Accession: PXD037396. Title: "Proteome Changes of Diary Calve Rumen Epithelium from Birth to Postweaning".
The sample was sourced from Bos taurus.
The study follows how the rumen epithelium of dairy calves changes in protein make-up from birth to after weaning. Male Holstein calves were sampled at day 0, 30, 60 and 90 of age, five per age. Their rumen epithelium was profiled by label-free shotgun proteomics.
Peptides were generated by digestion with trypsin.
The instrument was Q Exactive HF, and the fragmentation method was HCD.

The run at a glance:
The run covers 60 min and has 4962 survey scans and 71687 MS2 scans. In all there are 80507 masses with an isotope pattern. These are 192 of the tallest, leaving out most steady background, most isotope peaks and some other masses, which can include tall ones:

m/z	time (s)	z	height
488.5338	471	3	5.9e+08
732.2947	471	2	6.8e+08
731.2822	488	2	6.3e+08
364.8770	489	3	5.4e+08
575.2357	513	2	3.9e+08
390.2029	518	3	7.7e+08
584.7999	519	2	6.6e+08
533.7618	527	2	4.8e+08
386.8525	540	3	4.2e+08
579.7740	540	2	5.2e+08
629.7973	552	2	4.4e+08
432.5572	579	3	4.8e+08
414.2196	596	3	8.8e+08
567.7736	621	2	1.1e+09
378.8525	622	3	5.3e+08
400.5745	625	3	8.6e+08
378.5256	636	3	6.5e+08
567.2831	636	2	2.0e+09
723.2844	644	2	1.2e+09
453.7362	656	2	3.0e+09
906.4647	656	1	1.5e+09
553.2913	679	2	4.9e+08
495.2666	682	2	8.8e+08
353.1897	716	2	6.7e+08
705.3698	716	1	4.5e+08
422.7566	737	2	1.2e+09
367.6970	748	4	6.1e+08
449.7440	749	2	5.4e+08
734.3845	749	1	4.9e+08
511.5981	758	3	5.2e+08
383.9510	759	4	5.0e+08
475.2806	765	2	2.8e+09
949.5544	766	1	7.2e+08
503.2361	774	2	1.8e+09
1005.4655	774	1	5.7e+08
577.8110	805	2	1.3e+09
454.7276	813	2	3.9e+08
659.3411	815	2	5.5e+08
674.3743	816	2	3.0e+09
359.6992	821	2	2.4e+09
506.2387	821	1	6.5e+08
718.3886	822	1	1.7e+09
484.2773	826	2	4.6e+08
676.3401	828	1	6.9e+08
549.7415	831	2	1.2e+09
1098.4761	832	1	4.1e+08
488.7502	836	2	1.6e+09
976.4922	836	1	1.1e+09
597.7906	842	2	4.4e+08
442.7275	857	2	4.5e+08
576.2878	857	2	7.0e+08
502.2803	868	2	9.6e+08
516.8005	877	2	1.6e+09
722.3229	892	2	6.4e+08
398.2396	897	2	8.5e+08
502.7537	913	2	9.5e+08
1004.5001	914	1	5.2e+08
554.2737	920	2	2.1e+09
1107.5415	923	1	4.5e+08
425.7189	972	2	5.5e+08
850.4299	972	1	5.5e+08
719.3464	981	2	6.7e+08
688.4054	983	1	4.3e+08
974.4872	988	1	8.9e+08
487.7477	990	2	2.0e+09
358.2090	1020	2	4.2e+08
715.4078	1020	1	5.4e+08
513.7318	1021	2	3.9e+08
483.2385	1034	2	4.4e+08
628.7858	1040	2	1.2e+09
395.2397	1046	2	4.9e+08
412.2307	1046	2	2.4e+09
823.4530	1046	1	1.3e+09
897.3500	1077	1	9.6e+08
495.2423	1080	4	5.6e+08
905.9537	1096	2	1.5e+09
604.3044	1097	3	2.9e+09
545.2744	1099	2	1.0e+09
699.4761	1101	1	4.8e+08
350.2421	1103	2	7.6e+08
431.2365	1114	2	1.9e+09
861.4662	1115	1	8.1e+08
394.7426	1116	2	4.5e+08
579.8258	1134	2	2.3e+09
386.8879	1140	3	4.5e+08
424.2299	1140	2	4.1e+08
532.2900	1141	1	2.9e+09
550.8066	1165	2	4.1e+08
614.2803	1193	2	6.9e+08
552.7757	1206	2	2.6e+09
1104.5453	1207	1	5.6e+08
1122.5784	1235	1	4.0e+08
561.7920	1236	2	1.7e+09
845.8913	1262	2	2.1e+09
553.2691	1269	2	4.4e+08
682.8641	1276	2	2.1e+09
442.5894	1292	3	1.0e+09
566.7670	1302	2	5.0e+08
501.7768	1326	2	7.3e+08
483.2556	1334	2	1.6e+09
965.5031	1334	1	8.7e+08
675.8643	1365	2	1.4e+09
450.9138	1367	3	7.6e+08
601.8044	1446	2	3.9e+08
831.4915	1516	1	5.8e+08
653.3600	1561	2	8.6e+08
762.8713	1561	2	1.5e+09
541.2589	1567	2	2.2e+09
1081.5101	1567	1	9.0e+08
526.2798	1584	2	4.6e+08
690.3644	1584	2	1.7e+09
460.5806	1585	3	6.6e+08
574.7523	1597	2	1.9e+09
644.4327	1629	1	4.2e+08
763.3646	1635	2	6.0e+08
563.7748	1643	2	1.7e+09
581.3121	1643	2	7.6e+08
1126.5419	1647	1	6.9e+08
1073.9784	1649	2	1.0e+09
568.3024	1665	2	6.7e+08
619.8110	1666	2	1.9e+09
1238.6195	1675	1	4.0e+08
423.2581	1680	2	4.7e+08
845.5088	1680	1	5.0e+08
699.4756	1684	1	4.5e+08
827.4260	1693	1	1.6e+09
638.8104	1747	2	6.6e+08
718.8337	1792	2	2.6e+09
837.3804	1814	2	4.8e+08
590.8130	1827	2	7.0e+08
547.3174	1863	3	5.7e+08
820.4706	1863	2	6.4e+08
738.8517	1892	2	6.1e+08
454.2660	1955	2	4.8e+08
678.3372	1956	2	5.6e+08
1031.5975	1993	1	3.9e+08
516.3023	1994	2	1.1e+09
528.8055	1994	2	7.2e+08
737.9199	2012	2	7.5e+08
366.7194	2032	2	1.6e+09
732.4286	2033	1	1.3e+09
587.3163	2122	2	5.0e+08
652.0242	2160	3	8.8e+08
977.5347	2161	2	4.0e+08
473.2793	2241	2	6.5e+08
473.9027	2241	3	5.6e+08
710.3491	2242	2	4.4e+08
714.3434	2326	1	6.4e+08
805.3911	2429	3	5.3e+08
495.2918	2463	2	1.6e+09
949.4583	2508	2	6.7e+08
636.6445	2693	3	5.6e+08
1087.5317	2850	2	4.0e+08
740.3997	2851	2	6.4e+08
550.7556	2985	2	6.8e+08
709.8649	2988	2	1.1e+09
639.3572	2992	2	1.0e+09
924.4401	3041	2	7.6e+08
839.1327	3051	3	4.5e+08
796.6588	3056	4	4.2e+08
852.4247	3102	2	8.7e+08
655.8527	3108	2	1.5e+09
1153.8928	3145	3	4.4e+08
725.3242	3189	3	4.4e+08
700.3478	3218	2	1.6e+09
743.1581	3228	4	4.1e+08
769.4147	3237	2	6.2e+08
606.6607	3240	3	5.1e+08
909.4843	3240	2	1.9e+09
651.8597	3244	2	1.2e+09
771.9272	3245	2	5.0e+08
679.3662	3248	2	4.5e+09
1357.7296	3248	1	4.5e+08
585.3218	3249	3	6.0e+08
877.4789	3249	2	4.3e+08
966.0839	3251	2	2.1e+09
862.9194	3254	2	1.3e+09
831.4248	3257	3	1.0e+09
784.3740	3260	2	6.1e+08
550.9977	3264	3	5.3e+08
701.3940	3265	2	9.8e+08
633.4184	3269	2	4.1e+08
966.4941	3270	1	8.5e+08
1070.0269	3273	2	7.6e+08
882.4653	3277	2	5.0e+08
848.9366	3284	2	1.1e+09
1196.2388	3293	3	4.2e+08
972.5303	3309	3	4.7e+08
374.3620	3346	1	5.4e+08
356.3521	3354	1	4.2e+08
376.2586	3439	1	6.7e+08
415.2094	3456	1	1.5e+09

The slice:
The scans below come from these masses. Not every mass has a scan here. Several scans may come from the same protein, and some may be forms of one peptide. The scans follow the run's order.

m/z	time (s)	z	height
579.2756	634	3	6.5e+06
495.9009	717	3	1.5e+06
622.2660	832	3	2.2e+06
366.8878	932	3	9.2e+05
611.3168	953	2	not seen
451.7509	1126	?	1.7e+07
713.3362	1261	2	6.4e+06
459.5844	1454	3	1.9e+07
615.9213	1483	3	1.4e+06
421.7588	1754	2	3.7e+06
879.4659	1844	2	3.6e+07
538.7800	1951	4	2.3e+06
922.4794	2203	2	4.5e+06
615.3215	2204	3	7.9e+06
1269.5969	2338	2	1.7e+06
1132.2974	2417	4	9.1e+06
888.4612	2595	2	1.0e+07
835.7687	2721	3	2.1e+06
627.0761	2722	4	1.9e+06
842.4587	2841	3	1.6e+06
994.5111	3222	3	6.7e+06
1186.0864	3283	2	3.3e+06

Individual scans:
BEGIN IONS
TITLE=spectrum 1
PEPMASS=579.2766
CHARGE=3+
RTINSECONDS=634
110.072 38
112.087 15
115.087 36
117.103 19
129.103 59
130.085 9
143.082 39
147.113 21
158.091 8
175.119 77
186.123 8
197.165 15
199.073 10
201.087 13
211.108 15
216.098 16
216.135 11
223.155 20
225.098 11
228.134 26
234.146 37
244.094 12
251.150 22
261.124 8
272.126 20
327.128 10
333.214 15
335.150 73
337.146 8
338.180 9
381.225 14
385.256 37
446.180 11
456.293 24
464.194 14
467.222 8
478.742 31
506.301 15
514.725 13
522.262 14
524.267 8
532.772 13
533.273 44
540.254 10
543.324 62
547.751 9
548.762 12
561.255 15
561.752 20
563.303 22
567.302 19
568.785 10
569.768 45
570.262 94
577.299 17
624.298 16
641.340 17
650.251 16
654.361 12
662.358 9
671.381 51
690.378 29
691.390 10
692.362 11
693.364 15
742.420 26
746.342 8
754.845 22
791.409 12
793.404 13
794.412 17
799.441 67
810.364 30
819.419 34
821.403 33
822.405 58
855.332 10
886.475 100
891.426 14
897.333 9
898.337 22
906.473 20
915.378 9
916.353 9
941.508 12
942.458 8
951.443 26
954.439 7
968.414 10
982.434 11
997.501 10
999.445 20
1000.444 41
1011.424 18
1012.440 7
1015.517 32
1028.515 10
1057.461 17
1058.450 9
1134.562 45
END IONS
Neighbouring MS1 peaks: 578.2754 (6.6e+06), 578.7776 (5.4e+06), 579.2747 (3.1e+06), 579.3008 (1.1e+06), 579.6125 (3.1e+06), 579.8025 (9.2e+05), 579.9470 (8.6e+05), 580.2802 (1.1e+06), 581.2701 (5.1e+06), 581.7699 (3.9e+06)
Ion assignments: 147.113 [y1]; 234.146 [y2]; 333.214 [y3]; 563.303 [y5]; 791.409 [y7]; 951.443 [y8]; 568.785 [y10 2+]; 754.845 [y13 2+]; 228.134 [b2]; 129.103 [y1-H2O]; 130.085 [y1-NH3]; 216.135 [y2-H2O]; 467.222 [y8-H2O 2+]; 624.298 [y11-H2O 2+]; 746.342 [y13-NH3 2+]; 810.364 [y14-NH3 2+]; 211.108 [b2-NH3]
Ranked matches:
1. VQNEEGKC[+57.0215]EVTEVSK (0.90)
Probable second peptide in the scan: AAESGAQSAPLR, 2+, precursor 579.29. Ions: 143.082 [b2]; 175.119 [y1]; 272.126 [b3]; 385.256 [y3]; 456.293 [y4]; 543.324 [y5]; 671.381 [y6]; 742.420 [y7]; 799.441 [y8]; 886.475 [y9]; 1015.517 [y10]

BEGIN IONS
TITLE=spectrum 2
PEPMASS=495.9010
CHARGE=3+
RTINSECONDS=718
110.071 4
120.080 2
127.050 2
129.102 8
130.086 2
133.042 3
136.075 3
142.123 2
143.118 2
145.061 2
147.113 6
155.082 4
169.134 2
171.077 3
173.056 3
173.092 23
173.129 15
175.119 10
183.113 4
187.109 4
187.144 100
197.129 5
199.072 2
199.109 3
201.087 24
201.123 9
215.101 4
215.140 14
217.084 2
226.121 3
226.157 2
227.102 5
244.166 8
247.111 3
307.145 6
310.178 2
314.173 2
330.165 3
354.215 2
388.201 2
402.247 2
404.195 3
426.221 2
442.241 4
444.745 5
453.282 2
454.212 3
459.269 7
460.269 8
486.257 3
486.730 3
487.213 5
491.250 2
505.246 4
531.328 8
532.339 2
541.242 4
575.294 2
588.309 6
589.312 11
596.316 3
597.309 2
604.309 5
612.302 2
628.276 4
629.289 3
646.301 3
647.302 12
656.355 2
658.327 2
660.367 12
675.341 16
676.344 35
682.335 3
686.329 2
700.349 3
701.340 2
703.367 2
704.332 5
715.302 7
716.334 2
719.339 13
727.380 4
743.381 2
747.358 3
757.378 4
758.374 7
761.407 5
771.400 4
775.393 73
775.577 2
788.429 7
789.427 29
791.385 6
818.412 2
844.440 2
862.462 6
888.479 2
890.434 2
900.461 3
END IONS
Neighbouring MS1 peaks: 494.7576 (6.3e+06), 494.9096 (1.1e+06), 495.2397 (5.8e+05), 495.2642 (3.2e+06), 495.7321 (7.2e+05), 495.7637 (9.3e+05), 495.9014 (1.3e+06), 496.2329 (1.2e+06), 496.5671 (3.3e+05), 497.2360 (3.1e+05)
Ion assignments: 147.113 [y1]; 307.145 [y2]; 454.212 [y3]; 541.242 [y4]; 628.276 [y5]; 715.302 [y6]; 226.157 [b2]; 354.215 [b3]; 453.282 [b4]; 700.349 [b6]; 129.102 [y1-H2O]; 130.086 [y1-NH3]; 682.335 [b6-H2O]; 120.080 [imm. F]; 133.042 [imm. C(cam)]
Ranked matches:
1. KPQVC[+57.0215]SASSSFC[+57.0215]K (0.90)
Probable second peptide in the scan: TIDELRDK, 2+, precursor 495.27. Ions: 215.140 [b2]; 330.165 [b3]; 531.328 [y4]; 660.367 [y5]; 775.393 [y6]; 888.479 [y7]

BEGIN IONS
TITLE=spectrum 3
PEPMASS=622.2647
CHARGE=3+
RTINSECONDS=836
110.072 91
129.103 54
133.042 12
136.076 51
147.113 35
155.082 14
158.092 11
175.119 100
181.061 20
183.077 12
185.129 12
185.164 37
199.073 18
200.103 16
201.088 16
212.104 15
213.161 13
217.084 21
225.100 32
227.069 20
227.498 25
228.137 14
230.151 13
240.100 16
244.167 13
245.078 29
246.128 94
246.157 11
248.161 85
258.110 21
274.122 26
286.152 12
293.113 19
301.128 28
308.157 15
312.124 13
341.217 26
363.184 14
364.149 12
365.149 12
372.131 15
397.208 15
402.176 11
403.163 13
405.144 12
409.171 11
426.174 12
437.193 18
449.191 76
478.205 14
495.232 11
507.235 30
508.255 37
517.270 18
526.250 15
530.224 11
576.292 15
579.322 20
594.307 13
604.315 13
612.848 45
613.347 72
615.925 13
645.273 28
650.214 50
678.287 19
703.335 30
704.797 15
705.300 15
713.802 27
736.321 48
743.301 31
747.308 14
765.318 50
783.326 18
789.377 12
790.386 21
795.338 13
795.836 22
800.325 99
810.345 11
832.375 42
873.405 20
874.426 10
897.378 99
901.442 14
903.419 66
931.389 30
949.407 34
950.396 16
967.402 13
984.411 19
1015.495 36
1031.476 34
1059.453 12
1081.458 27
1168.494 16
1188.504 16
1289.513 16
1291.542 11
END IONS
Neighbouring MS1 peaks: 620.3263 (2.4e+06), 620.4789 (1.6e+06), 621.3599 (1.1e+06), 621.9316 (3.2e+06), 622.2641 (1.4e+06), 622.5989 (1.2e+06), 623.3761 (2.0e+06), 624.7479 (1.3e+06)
Ion assignments: 175.119 [y1]; 576.292 [y4]; 736.321 [y5]; 1059.453 [y8]; 530.224 [y8 2+]; 1188.504 [y9]; 1289.513 [y10]; 645.273 [y10 2+]; 713.802 [y11 2+]; 795.338 [y12 2+]; 274.122 [b2]; 437.193 [b3]; 158.092 [y1-NH3]; 984.411 [y7-H2O]; 704.797 [y11-H2O 2+]; 705.300 [y11-NH3 2+]; 133.042 [a1]; 246.128 [a2]; 615.925 [prec-NH3 3+]; 402.176 [YHT internal]; 110.072 [imm. H]; 136.076 [imm. Y]; 795.836 [y12 2+ isotope]
Ranked matches:
1. C[+57.0215]LYHTEGEHC[+57.0215]QLC[+57.0215]R picked at isotope +2 (0.95)
Probable second peptide in the scan: EDLNSHSPSPGGC[+57.0215]YDTK, 3+, precursor 621.93. Ions: 147.113 [y1]; 245.078 [b2]; 248.161 [y2]; 526.250 [y4]; 743.301 [y6]; 783.326 [b7]; 800.325 [y7]; 897.378 [y8]; 1081.458 [y10]; 1168.494 [y11]

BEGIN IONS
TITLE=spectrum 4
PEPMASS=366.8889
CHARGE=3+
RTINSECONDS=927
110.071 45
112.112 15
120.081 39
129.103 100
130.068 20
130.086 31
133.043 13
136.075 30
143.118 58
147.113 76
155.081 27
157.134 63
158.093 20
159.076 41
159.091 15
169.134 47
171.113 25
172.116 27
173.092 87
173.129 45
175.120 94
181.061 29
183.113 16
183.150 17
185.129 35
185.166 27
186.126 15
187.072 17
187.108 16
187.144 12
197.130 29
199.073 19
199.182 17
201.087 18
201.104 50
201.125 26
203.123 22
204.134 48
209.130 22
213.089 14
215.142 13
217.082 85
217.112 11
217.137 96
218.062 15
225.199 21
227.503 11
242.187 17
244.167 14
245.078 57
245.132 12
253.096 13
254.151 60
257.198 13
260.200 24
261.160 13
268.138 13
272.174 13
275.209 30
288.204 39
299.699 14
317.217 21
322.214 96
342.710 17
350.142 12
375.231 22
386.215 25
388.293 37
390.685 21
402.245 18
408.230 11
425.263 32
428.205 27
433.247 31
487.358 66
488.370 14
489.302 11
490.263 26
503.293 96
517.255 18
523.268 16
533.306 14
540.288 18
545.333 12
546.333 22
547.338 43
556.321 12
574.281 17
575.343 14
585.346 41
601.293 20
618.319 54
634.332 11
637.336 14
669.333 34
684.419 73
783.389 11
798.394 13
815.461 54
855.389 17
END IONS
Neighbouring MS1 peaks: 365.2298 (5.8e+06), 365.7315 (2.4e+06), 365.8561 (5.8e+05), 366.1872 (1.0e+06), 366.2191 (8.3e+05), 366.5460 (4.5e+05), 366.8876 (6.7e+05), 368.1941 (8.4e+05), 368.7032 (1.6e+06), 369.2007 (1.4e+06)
Ion assignments: 147.113 [y1]; 204.134 [y2]; 585.346 [y5]; 684.419 [y6]; 342.710 [y6 2+]; 815.461 [y7]; 408.230 [y7 2+]; 171.113 [b2]; 129.103 [y1-H2O]; 130.086 [y1-NH3]; 187.108 [y2-NH3]; 143.118 [a2]
Ranked matches:
1. AVIMVQRPGK (0.90)

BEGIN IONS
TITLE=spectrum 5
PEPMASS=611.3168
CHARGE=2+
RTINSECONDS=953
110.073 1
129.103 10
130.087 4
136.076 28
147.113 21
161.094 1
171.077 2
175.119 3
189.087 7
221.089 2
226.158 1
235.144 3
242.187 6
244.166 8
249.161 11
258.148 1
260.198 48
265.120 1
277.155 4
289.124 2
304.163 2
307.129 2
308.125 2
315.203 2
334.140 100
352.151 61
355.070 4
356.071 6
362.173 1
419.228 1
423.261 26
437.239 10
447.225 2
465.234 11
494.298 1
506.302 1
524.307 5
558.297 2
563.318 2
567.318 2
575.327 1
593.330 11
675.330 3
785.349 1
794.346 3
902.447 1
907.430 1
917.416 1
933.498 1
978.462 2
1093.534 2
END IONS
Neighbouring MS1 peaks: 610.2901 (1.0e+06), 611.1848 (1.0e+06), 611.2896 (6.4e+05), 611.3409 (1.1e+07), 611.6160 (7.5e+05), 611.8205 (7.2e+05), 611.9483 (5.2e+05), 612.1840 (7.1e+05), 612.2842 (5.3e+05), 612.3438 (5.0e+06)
Ion assignments: 147.113 [y1]; 244.166 [y2]; 315.203 [y3]; 933.498 [y9]; 1093.534 [y10]; 794.346 [b7]; 907.430 [b8]; 978.462 [b9]; 129.103 [y1-H2O]; 130.087 [y1-NH3]
Ranked matches:
1. KC[+57.0215]GETAFIAPK (0.90)

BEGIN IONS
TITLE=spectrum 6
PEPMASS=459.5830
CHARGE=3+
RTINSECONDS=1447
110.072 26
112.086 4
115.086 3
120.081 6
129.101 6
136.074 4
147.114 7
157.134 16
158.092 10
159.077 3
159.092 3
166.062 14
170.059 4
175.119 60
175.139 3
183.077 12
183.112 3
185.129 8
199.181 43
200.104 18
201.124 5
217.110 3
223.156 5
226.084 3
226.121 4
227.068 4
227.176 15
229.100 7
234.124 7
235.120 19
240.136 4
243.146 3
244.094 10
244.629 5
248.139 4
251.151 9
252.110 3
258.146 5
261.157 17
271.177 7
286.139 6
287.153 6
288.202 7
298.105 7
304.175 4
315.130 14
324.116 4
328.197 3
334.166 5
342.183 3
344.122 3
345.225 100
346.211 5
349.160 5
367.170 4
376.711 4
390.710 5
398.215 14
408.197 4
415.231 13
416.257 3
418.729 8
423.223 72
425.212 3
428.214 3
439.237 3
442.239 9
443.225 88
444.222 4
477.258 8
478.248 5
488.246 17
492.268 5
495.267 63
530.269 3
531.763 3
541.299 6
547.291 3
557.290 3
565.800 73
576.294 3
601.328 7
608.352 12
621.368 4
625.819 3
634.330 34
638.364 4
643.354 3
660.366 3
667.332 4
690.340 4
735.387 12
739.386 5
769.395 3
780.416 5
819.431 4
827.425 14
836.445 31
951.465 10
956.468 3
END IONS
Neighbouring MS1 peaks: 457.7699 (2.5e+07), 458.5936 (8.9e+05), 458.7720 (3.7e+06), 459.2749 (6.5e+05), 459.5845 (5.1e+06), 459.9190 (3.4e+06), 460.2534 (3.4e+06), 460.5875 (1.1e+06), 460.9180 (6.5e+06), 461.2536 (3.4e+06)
Ion assignments: 147.114 [y1]; 261.157 [y2]; 398.215 [y3]; 495.267 [y4]; 248.139 [y4 2+]; 608.352 [y5]; 739.386 [y6]; 836.445 [y7]; 418.729 [y7 2+]; 951.465 [y8]; 227.176 [b2]; 541.299 [b5]; 769.395 [b7]; 129.101 [y1-H2O]; 243.146 [y2-H2O]; 477.258 [y4-H2O]; 478.248 [y4-NH3]; 819.431 [y7-NH3]; 531.763 [y9-NH3 2+]; 199.181 [a2]; 315.130 [AQD internal]; 342.183 [PML internal]; 349.160 [PHN internal]; 428.214 [LAQD internal]; 439.237 [PMLP internal]; 576.294 [PMLPH internal]; 690.340 [PMLPHN internal]; 110.072 [imm. H]
Ranked matches:
1. ILAQDPMLPHNK (0.99)

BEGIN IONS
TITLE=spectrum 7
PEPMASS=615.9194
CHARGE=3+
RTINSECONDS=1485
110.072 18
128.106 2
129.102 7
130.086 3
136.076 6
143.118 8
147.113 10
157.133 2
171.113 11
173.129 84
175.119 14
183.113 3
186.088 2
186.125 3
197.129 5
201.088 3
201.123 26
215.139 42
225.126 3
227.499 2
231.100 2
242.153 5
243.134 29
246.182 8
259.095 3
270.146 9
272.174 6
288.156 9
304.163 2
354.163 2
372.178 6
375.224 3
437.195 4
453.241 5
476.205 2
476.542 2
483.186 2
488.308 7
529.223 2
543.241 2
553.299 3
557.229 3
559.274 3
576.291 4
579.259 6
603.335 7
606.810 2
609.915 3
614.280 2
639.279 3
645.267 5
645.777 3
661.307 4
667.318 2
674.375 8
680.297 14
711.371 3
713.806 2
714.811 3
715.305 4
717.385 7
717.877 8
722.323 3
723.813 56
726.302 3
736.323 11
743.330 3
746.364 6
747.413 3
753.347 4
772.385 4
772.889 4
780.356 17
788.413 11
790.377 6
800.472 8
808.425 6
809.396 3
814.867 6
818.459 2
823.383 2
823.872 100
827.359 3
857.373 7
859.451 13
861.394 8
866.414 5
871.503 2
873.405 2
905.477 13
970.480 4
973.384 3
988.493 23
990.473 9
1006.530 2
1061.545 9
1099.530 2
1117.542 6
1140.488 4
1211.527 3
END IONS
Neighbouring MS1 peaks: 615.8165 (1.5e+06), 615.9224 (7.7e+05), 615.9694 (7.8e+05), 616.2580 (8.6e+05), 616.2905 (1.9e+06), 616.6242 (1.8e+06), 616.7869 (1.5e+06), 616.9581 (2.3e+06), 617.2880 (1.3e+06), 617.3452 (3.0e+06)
Ion assignments: 175.119 [y1]; 576.291 [y4]; 736.323 [y5]; 437.195 [y6 2+]; 645.267 [y10 2+]; 713.806 [y11 2+]; 476.205 [y11 3+]; 557.229 [b4]; 973.384 [b8]; 559.274 [y4-NH3]; 529.223 [a4]; 609.915 [prec-H2O 3+]; 110.072 [imm. H]; 136.076 [imm. Y]; 476.542 [y11 3+ isotope]
Ranked matches:
1. C[+39.9949]LYHTEGEHC[+57.0215]QLC[+57.0215]R (0.35)

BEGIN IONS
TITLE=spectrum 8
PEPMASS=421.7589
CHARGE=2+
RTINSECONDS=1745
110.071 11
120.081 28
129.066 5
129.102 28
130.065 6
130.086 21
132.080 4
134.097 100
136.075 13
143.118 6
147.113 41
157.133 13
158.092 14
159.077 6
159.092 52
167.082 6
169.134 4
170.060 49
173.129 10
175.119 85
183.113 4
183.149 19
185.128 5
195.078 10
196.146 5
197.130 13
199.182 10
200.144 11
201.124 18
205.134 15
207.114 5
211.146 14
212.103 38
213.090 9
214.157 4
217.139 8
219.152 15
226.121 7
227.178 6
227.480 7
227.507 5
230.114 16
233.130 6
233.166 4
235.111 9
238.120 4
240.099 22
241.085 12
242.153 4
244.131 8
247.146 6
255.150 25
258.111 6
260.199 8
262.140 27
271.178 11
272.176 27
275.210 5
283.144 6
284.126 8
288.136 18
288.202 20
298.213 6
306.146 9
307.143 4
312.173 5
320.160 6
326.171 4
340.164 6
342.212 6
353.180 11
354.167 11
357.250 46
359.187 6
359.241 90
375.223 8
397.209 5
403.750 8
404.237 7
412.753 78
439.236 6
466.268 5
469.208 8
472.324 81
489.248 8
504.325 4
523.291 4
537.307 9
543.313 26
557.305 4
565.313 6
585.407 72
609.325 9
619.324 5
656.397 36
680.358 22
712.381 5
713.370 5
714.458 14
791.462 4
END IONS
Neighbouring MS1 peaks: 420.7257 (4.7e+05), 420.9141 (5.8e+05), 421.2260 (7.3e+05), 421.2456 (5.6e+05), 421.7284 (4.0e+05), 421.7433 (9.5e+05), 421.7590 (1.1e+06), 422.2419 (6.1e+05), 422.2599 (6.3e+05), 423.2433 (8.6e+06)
Ion assignments: 175.119 [y1]; 288.202 [y2]; 359.241 [y3]; 472.324 [y4]; 585.407 [y5]; 714.458 [y6]; 258.111 [b2]; 158.092 [y1-NH3]; 271.178 [y2-NH3]; 342.212 [y3-NH3]; 240.099 [b2-H2O]; 241.085 [b2-NH3]; 353.180 [b3-H2O]; 354.167 [b3-NH3]; 466.268 [b4-H2O]; 537.307 [b5-H2O]; 230.114 [a2]; 412.753 [prec-H2O 2+]; 298.213 [LLA internal]
Ranked matches:
1. QELLAIR (0.98)

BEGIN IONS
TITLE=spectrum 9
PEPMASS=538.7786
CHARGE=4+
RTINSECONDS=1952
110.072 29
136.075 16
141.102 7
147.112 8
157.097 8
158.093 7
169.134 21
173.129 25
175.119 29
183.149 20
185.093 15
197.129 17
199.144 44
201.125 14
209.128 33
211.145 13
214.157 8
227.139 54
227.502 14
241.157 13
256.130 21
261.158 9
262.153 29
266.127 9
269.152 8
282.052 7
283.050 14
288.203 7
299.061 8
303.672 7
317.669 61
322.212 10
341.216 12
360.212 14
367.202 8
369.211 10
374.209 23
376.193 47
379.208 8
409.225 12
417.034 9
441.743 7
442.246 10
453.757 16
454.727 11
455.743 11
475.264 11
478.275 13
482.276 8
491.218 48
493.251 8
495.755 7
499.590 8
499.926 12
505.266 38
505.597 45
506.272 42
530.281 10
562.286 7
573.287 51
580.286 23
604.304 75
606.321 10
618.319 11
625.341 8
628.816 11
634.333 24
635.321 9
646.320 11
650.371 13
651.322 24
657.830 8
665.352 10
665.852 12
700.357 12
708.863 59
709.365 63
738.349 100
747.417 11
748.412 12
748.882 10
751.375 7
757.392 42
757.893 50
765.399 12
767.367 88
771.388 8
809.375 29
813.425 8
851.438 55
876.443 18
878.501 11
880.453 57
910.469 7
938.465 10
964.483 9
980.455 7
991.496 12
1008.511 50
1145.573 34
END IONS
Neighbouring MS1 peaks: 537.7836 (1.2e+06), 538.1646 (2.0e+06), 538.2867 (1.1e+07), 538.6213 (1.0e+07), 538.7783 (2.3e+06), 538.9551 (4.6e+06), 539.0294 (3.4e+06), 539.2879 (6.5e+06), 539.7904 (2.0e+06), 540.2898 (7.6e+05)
Ion assignments: -
Ranked matches: unknown
Some peaks fit a peptide that may have been co-isolated: VPSAIHQLYLDSNR, 3+, precursor 538.29. Ions: 175.119 [y1]; 197.129 [b2]; 376.193 [y3]; 491.218 [y4]; 604.304 [y5]; 767.367 [y6]; 880.453 [y7]; 1008.511 [y8]; 1145.573 [y9]

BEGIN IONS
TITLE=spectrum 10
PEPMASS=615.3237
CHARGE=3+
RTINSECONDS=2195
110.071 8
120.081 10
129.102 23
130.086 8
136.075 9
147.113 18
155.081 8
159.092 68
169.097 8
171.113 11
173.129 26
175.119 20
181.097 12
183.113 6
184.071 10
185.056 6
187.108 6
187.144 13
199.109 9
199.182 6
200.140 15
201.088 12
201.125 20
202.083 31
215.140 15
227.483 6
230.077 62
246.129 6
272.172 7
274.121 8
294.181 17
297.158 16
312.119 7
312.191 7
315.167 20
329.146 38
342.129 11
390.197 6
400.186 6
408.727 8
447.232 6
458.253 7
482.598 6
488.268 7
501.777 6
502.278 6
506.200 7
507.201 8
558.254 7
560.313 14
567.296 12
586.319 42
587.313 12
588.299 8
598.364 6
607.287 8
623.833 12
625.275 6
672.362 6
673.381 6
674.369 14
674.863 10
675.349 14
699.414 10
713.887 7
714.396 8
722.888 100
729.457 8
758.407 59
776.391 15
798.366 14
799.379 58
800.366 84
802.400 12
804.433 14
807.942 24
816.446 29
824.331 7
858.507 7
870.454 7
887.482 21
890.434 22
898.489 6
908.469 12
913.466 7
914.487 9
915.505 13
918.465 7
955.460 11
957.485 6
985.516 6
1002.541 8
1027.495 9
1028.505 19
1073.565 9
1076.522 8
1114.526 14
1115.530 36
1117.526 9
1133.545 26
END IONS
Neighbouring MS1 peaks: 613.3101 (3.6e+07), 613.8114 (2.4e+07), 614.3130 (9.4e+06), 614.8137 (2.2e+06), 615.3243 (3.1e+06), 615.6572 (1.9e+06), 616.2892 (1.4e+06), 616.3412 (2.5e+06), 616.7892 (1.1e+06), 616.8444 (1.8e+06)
Ion assignments: 175.119 [y1]; 272.172 [y2]; 816.446 [y6]; 408.727 [y6 2+]; 915.505 [y7]; 458.253 [y7 2+]; 1002.541 [y8]; 501.777 [y8 2+]; 567.296 [y9 2+]; 623.833 [y10 2+]; 674.369 [y11 2+]; 722.888 [y12 2+]; 758.407 [y13 2+]; 807.942 [y14 2+]; 230.077 [b2]; 329.146 [b3]; 400.186 [b4]; 1028.505 [b10]; 898.489 [y7-NH3]; 985.516 [y8-NH3]; 713.887 [y12-H2O 2+]; 312.119 [b3-NH3]; 202.083 [a2]; 294.181 [PTL-H2O internal]; 312.191 [PTL internal]; 136.075 [imm. Y]; 502.278 [y8 2+ isotope]
Ranked matches:
1. NDVAPTLMSVPQYRPR (0.99)

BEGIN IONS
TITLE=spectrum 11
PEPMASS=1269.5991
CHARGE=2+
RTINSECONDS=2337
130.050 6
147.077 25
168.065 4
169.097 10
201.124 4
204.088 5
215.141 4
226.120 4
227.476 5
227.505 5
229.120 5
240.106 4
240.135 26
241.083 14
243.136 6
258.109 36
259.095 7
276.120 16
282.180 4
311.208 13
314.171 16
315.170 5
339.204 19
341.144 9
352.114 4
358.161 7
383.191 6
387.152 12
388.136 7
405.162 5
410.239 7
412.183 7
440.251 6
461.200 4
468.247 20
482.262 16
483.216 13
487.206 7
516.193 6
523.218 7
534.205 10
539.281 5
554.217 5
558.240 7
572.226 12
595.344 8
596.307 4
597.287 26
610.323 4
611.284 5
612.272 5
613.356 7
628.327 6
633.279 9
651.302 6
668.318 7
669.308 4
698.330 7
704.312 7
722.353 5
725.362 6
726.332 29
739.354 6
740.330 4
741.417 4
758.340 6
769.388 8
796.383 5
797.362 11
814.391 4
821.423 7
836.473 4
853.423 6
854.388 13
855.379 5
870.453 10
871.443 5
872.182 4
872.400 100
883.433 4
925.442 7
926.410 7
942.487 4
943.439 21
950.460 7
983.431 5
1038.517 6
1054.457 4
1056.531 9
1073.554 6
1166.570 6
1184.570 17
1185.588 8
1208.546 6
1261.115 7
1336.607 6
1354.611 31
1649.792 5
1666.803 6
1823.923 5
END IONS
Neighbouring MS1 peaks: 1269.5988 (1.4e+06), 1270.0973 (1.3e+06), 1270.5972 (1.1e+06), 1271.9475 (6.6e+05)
Ion assignments: 147.077 [y1]; 276.120 [y2]; 405.162 [y3]; 534.205 [y4]; 633.279 [y5]; 704.312 [y6]; 872.400 [y8]; 943.439 [y9]; 1354.611 [y13]; 243.136 [b2]; 314.171 [b3]; 613.356 [b6]; 741.417 [b7]; 870.453 [b8]; 1056.531 [b10]; 1184.570 [b11]; 1666.803 [b16]; 130.050 [y1-NH3]; 258.109 [y2-H2O]; 259.095 [y2-NH3]; 387.152 [y3-H2O]; 388.136 [y3-NH3]; 516.193 [y4-H2O]; 854.388 [y8-H2O]; 855.379 [y8-NH3]; 926.410 [y9-NH3]; 1336.607 [y13-H2O]; 595.344 [b6-H2O]; 853.423 [b8-NH3]; 1038.517 [b10-H2O]; 1166.570 [b11-H2O]; 215.141 [a2]; 169.097 [AP internal]; 201.124 [LS internal]; 226.120 [QP internal]; 229.120 [VE internal]; 240.135 [AAP internal]; 339.204 [PAAV internal]; 341.144 [PQD internal]; 358.161 [VEE internal]; 412.183 [GEQP internal]; 468.247 [PAAVE internal]; 487.206 [VEEE internal]; 597.287 [PAAVEE internal]
Ranked matches:
1. LEALSVQEGEQPQDAAPAAVEEEQ (0.99)

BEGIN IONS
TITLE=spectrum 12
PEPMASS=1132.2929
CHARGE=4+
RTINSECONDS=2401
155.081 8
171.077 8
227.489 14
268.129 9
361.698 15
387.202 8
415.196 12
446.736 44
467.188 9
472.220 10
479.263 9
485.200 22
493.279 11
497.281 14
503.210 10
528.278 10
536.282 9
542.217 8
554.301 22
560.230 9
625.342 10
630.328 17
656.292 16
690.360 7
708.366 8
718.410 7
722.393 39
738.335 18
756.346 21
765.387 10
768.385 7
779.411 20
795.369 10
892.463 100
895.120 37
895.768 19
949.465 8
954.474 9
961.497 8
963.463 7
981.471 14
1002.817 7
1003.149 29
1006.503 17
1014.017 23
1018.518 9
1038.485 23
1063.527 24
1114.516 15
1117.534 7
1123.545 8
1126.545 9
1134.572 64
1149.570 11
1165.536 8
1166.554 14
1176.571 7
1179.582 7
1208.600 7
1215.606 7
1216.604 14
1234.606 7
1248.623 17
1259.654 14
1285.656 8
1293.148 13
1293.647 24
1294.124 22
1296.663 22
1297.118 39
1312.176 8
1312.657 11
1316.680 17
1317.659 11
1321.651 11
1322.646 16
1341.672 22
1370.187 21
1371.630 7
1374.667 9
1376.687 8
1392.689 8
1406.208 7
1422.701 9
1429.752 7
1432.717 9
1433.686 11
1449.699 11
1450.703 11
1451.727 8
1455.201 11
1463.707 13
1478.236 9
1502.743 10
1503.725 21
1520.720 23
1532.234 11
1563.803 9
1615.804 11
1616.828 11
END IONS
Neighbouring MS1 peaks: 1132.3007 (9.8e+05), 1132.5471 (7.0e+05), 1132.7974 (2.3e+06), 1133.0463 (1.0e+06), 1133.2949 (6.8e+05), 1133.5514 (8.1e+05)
Ion assignments: -
Ranked matches: unidentified

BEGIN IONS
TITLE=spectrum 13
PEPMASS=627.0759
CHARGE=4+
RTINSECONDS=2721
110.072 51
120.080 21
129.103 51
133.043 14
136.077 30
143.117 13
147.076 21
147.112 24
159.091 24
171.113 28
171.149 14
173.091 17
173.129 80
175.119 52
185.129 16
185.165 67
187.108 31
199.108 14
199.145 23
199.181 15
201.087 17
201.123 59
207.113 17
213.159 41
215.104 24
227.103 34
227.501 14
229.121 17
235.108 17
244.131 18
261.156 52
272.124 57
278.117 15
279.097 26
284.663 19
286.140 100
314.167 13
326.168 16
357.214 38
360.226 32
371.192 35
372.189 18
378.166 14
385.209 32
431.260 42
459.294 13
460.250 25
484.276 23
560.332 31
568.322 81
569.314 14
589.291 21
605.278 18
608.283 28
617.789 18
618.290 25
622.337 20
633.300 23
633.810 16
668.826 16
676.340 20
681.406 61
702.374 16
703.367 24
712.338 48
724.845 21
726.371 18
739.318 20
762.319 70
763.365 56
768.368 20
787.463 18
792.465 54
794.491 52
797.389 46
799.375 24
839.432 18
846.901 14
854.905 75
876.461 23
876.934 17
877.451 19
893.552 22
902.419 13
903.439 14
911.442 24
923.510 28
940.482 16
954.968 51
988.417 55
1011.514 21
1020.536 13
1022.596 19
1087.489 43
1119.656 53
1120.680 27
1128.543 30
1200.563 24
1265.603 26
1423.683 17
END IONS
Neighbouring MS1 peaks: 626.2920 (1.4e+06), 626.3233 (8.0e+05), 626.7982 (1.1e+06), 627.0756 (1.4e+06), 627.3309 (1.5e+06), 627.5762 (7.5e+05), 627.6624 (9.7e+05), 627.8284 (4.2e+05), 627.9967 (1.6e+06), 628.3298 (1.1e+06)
Ion assignments: 147.112 [y1]; 261.156 [y2]; 460.250 [y4]; 589.291 [y5]; 702.374 [y6]; 839.432 [y7]; 940.482 [y8]; 314.167 [y8 3+]; 1128.543 [y10]; 1265.603 [y11]; 633.300 [y11 2+]; 668.826 [y12 2+]; 1423.683 [y13]; 712.338 [y13 2+]; 797.389 [y15 2+]; 854.905 [y16 2+]; 911.442 [y17 2+]; 954.968 [y18 2+]; 1011.514 [y19 2+]; 171.113 [b2]; 286.140 [b3]; 385.209 [b4]; 484.276 [b5]; 129.103 [y1-H2O]; 244.131 [y2-NH3]; 372.189 [y3-NH3]; 143.117 [a2]; 357.214 [a4]; 272.124 [GDV internal]; 371.192 [GDVV internal]; 110.072 [imm. H]
Ranked matches:
1. IGDVVLSIDGISAHGMTHLEAQNK (0.99)
Probable second peptide in the scan: KWDTC[+57.0215]APEVILHAVGGK, 3+, precursor 627.66. Ions: 360.226 [y4]; 431.260 [y5]; 568.322 [y6]; 681.406 [y7]; 762.319 [b6]; 794.491 [y8]; 893.552 [y9]; 988.417 [b8]; 1022.596 [y10]; 1087.489 [b9]; 1119.656 [y11]; 1200.563 [b10]

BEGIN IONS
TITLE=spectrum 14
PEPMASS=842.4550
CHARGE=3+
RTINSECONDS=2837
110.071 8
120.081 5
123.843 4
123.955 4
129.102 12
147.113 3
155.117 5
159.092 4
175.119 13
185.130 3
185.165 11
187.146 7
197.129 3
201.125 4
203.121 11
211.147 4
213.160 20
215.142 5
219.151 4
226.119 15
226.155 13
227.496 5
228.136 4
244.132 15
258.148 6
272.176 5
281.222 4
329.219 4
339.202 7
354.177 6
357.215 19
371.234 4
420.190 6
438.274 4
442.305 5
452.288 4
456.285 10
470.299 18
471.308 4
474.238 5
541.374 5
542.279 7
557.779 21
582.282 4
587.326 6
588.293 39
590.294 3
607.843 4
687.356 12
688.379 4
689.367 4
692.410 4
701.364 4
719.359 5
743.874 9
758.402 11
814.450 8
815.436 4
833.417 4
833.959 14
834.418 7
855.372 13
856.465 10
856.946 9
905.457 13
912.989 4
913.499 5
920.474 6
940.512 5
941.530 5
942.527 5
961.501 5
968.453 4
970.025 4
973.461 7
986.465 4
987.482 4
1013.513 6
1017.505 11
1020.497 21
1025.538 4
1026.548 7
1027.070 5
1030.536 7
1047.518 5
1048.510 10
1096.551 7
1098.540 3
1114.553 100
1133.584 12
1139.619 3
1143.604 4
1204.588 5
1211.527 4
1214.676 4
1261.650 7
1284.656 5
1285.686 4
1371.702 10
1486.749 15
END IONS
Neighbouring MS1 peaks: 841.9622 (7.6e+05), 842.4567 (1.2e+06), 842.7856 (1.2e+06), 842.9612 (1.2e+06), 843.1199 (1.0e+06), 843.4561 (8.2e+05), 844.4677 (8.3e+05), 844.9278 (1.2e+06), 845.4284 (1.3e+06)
Ion assignments: 175.119 [y1]; 588.293 [y5]; 687.356 [y6]; 758.402 [y7]; 905.457 [y8]; 1020.497 [y9]; 1133.584 [y10]; 1261.650 [y11]; 1486.749 [y13]; 743.874 [y13 2+]; 856.465 [y15 2+]; 912.989 [y16 2+]; 970.025 [y17 2+]; 1026.548 [y18 2+]; 474.238 [b4]; 587.326 [b5]; 701.364 [b6]; 814.450 [b7]; 1371.702 [y12-H2O]; 961.501 [y17-NH3 2+]; 1139.619 [y20-NH3 2+]; 688.379 [b12-NH3 2+]; 203.121 [a2]; 339.202 [AVPA internal]; 354.177 [PQQ internal]; 357.215 [DKL internal]; 438.274 [LNLP internal]; 692.410 [PKPQQI internal]; 120.081 [imm. F]; 913.499 [y16 2+ isotope]
Ranked matches:
1. VMDKLNLPKPQQIDFAVPANMR (0.99)

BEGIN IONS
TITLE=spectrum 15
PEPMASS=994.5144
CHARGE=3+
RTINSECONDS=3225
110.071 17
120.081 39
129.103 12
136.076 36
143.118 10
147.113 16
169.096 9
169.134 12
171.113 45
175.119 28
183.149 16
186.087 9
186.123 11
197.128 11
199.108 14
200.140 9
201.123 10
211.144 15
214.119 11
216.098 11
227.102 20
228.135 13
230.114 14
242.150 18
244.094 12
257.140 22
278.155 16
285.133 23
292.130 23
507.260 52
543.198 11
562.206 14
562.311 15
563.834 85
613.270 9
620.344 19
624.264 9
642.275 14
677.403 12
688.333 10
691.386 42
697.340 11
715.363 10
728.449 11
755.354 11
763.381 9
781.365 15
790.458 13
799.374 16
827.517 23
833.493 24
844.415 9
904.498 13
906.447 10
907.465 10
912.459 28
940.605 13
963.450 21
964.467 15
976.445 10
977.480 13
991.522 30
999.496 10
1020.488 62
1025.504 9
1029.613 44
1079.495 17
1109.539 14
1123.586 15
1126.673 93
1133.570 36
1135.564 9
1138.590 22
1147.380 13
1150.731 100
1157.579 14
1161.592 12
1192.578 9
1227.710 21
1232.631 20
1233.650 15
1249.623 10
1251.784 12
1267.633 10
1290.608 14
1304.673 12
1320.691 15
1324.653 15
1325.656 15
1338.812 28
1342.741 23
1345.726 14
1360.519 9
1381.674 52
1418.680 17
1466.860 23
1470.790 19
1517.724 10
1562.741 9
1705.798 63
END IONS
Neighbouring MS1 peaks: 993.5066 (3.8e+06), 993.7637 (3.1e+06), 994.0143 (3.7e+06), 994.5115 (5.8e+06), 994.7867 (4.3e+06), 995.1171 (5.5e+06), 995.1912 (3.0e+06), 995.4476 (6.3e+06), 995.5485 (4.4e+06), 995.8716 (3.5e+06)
Ion assignments: 175.119 [y1]; 677.403 [y5]; 833.493 [y7]; 1029.613 [y9]; 1126.673 [y10]; 563.834 [y10 2+]; 1227.710 [y11]; 1342.741 [y12]; 1470.790 [y14]; 715.363 [b6]; 1025.504 [b8]; 697.340 [b6-H2O]; 844.415 [b7-H2O]; 244.094 [GAD internal]; 120.081 [imm. F]; 136.076 [imm. Y]
Ranked matches:
1. EKETQVFYSITGQGADTPPVGVFIIER (0.90)
Probable second peptide in the scan: VAAPEGYDC[+57.0215]YFDNVGGEFSNVAITQMK, 3+, precursor 994.78. Ions: 147.113 [y1]; 171.113 [b2]; 242.150 [b3]; 278.155 [y2]; 507.260 [y4]; 620.344 [y5]; 688.333 [b7]; 691.386 [y6]; 904.498 [y8]; 991.522 [y9]; 1138.590 [y10]; 1267.633 [y11]; 1324.653 [y12]; 1381.674 [y13]

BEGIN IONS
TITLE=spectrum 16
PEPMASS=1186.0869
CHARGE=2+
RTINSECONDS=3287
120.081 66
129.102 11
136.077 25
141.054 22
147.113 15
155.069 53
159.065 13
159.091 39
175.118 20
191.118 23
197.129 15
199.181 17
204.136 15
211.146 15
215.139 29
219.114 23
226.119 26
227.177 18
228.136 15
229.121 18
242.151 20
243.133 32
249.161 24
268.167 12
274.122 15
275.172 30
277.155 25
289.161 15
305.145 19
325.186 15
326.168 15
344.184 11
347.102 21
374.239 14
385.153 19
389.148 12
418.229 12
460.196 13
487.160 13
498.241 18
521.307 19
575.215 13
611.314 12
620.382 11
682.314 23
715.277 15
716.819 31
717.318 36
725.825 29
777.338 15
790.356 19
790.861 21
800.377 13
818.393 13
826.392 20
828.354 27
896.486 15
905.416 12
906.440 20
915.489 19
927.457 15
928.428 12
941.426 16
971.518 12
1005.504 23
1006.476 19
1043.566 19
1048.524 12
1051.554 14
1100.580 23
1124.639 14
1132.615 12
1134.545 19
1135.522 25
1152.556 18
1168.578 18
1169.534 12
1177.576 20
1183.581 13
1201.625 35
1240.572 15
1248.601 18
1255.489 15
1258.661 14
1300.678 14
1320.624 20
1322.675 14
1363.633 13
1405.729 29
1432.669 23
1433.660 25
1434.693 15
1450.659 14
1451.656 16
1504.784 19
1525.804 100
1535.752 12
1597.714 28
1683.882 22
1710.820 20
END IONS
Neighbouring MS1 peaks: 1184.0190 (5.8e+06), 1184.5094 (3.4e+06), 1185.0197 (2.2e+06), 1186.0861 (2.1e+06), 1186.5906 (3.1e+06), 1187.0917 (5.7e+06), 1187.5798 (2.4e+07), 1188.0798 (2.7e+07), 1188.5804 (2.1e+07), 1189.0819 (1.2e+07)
Ion assignments: 147.113 [y1]; 204.136 [y2]; 275.172 [y3]; 374.239 [y4]; 521.307 [y5]; 620.382 [y6]; 896.486 [y8]; 1043.566 [y9]; 1100.580 [y10]; 1201.625 [y11]; 1300.678 [y12]; 1525.804 [y14]; 1683.882 [y16]; 229.121 [b2]; 129.102 [y1-H2O]; 1006.476 [y19-H2O 2+]; 828.354 [b8-H2O]; 1177.576 [prec-NH3 2+]; 228.136 [VAG internal]; 325.186 [PQV internal]; 347.102 [C[+57.0215]GE internal]; 389.148 [DIC[+57.0215] internal]; 120.081 [imm. F]
Ranked matches:
1. LDIC[+57.0215]GEGTPQVTGFFEVFVAGK (0.99)

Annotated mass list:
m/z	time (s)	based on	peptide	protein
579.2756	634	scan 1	VQNEEGKC[+57.0215]EVTEVSK	AHSA1
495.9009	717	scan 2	KPQVC[+57.0215]SASSSFC[+57.0215]K	LY6D
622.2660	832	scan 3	C[+57.0215]LYHTEGEHC[+57.0215]QLC[+57.0215]R picked at isotope +2	LAMB1
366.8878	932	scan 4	AVIMVQRPGK	LAMB1
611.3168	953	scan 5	KC[+57.0215]GETAFIAPK	PAICS
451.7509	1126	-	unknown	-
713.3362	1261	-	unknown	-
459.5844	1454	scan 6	ILAQDPMLPHNK	a variant or close relative of CDH1
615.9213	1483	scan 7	C[+39.9949]LYHTEGEHC[+57.0215]QLC[+57.0215]R (only a guess)	LAMB1, if the peptide is right
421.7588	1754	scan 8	QELLAIR	RANBP1
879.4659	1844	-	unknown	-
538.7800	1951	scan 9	unknown	-
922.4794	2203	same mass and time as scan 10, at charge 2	NDVAPTLMSVPQYRPR	CDH1
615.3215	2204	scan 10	NDVAPTLMSVPQYRPR	CDH1
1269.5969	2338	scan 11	LEALSVQEGEQPQDAAPAAVEEEQ	RANBP1
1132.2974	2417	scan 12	unknown	-
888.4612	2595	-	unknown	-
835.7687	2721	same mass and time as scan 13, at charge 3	IGDVVLSIDGISAHGMTHLEAQNK	PDLIM5
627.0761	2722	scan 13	IGDVVLSIDGISAHGMTHLEAQNK	PDLIM5
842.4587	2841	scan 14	VMDKLNLPKPQQIDFAVPANMR	ETHE1
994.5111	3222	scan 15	EKETQVFYSITGQGADTPPVGVFIIER	a variant or close relative of CDH1
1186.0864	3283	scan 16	LDIC[+57.0215]GEGTPQVTGFFEVFVAGK	SELENOW

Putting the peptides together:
- Scans 3 and 4: 2 peptides of Laminin subunit beta-1 (LAMB1, F1MNT4). These scans cover residues 627-636 and 1000-1013 of its 1786 residues. Scan 7 may belong here too.
- Scans 6, 10 and 15: 3 peptides of Cadherin-1 (CDH1, Q6R8F2) or of its close relatives.
- Scans 8 and 11: 2 peptides of Ran-specific GTPase-activating protein (RANBP1, Q3T0M7). These scans cover residues 135-141 and 183-206 of its 206 residues.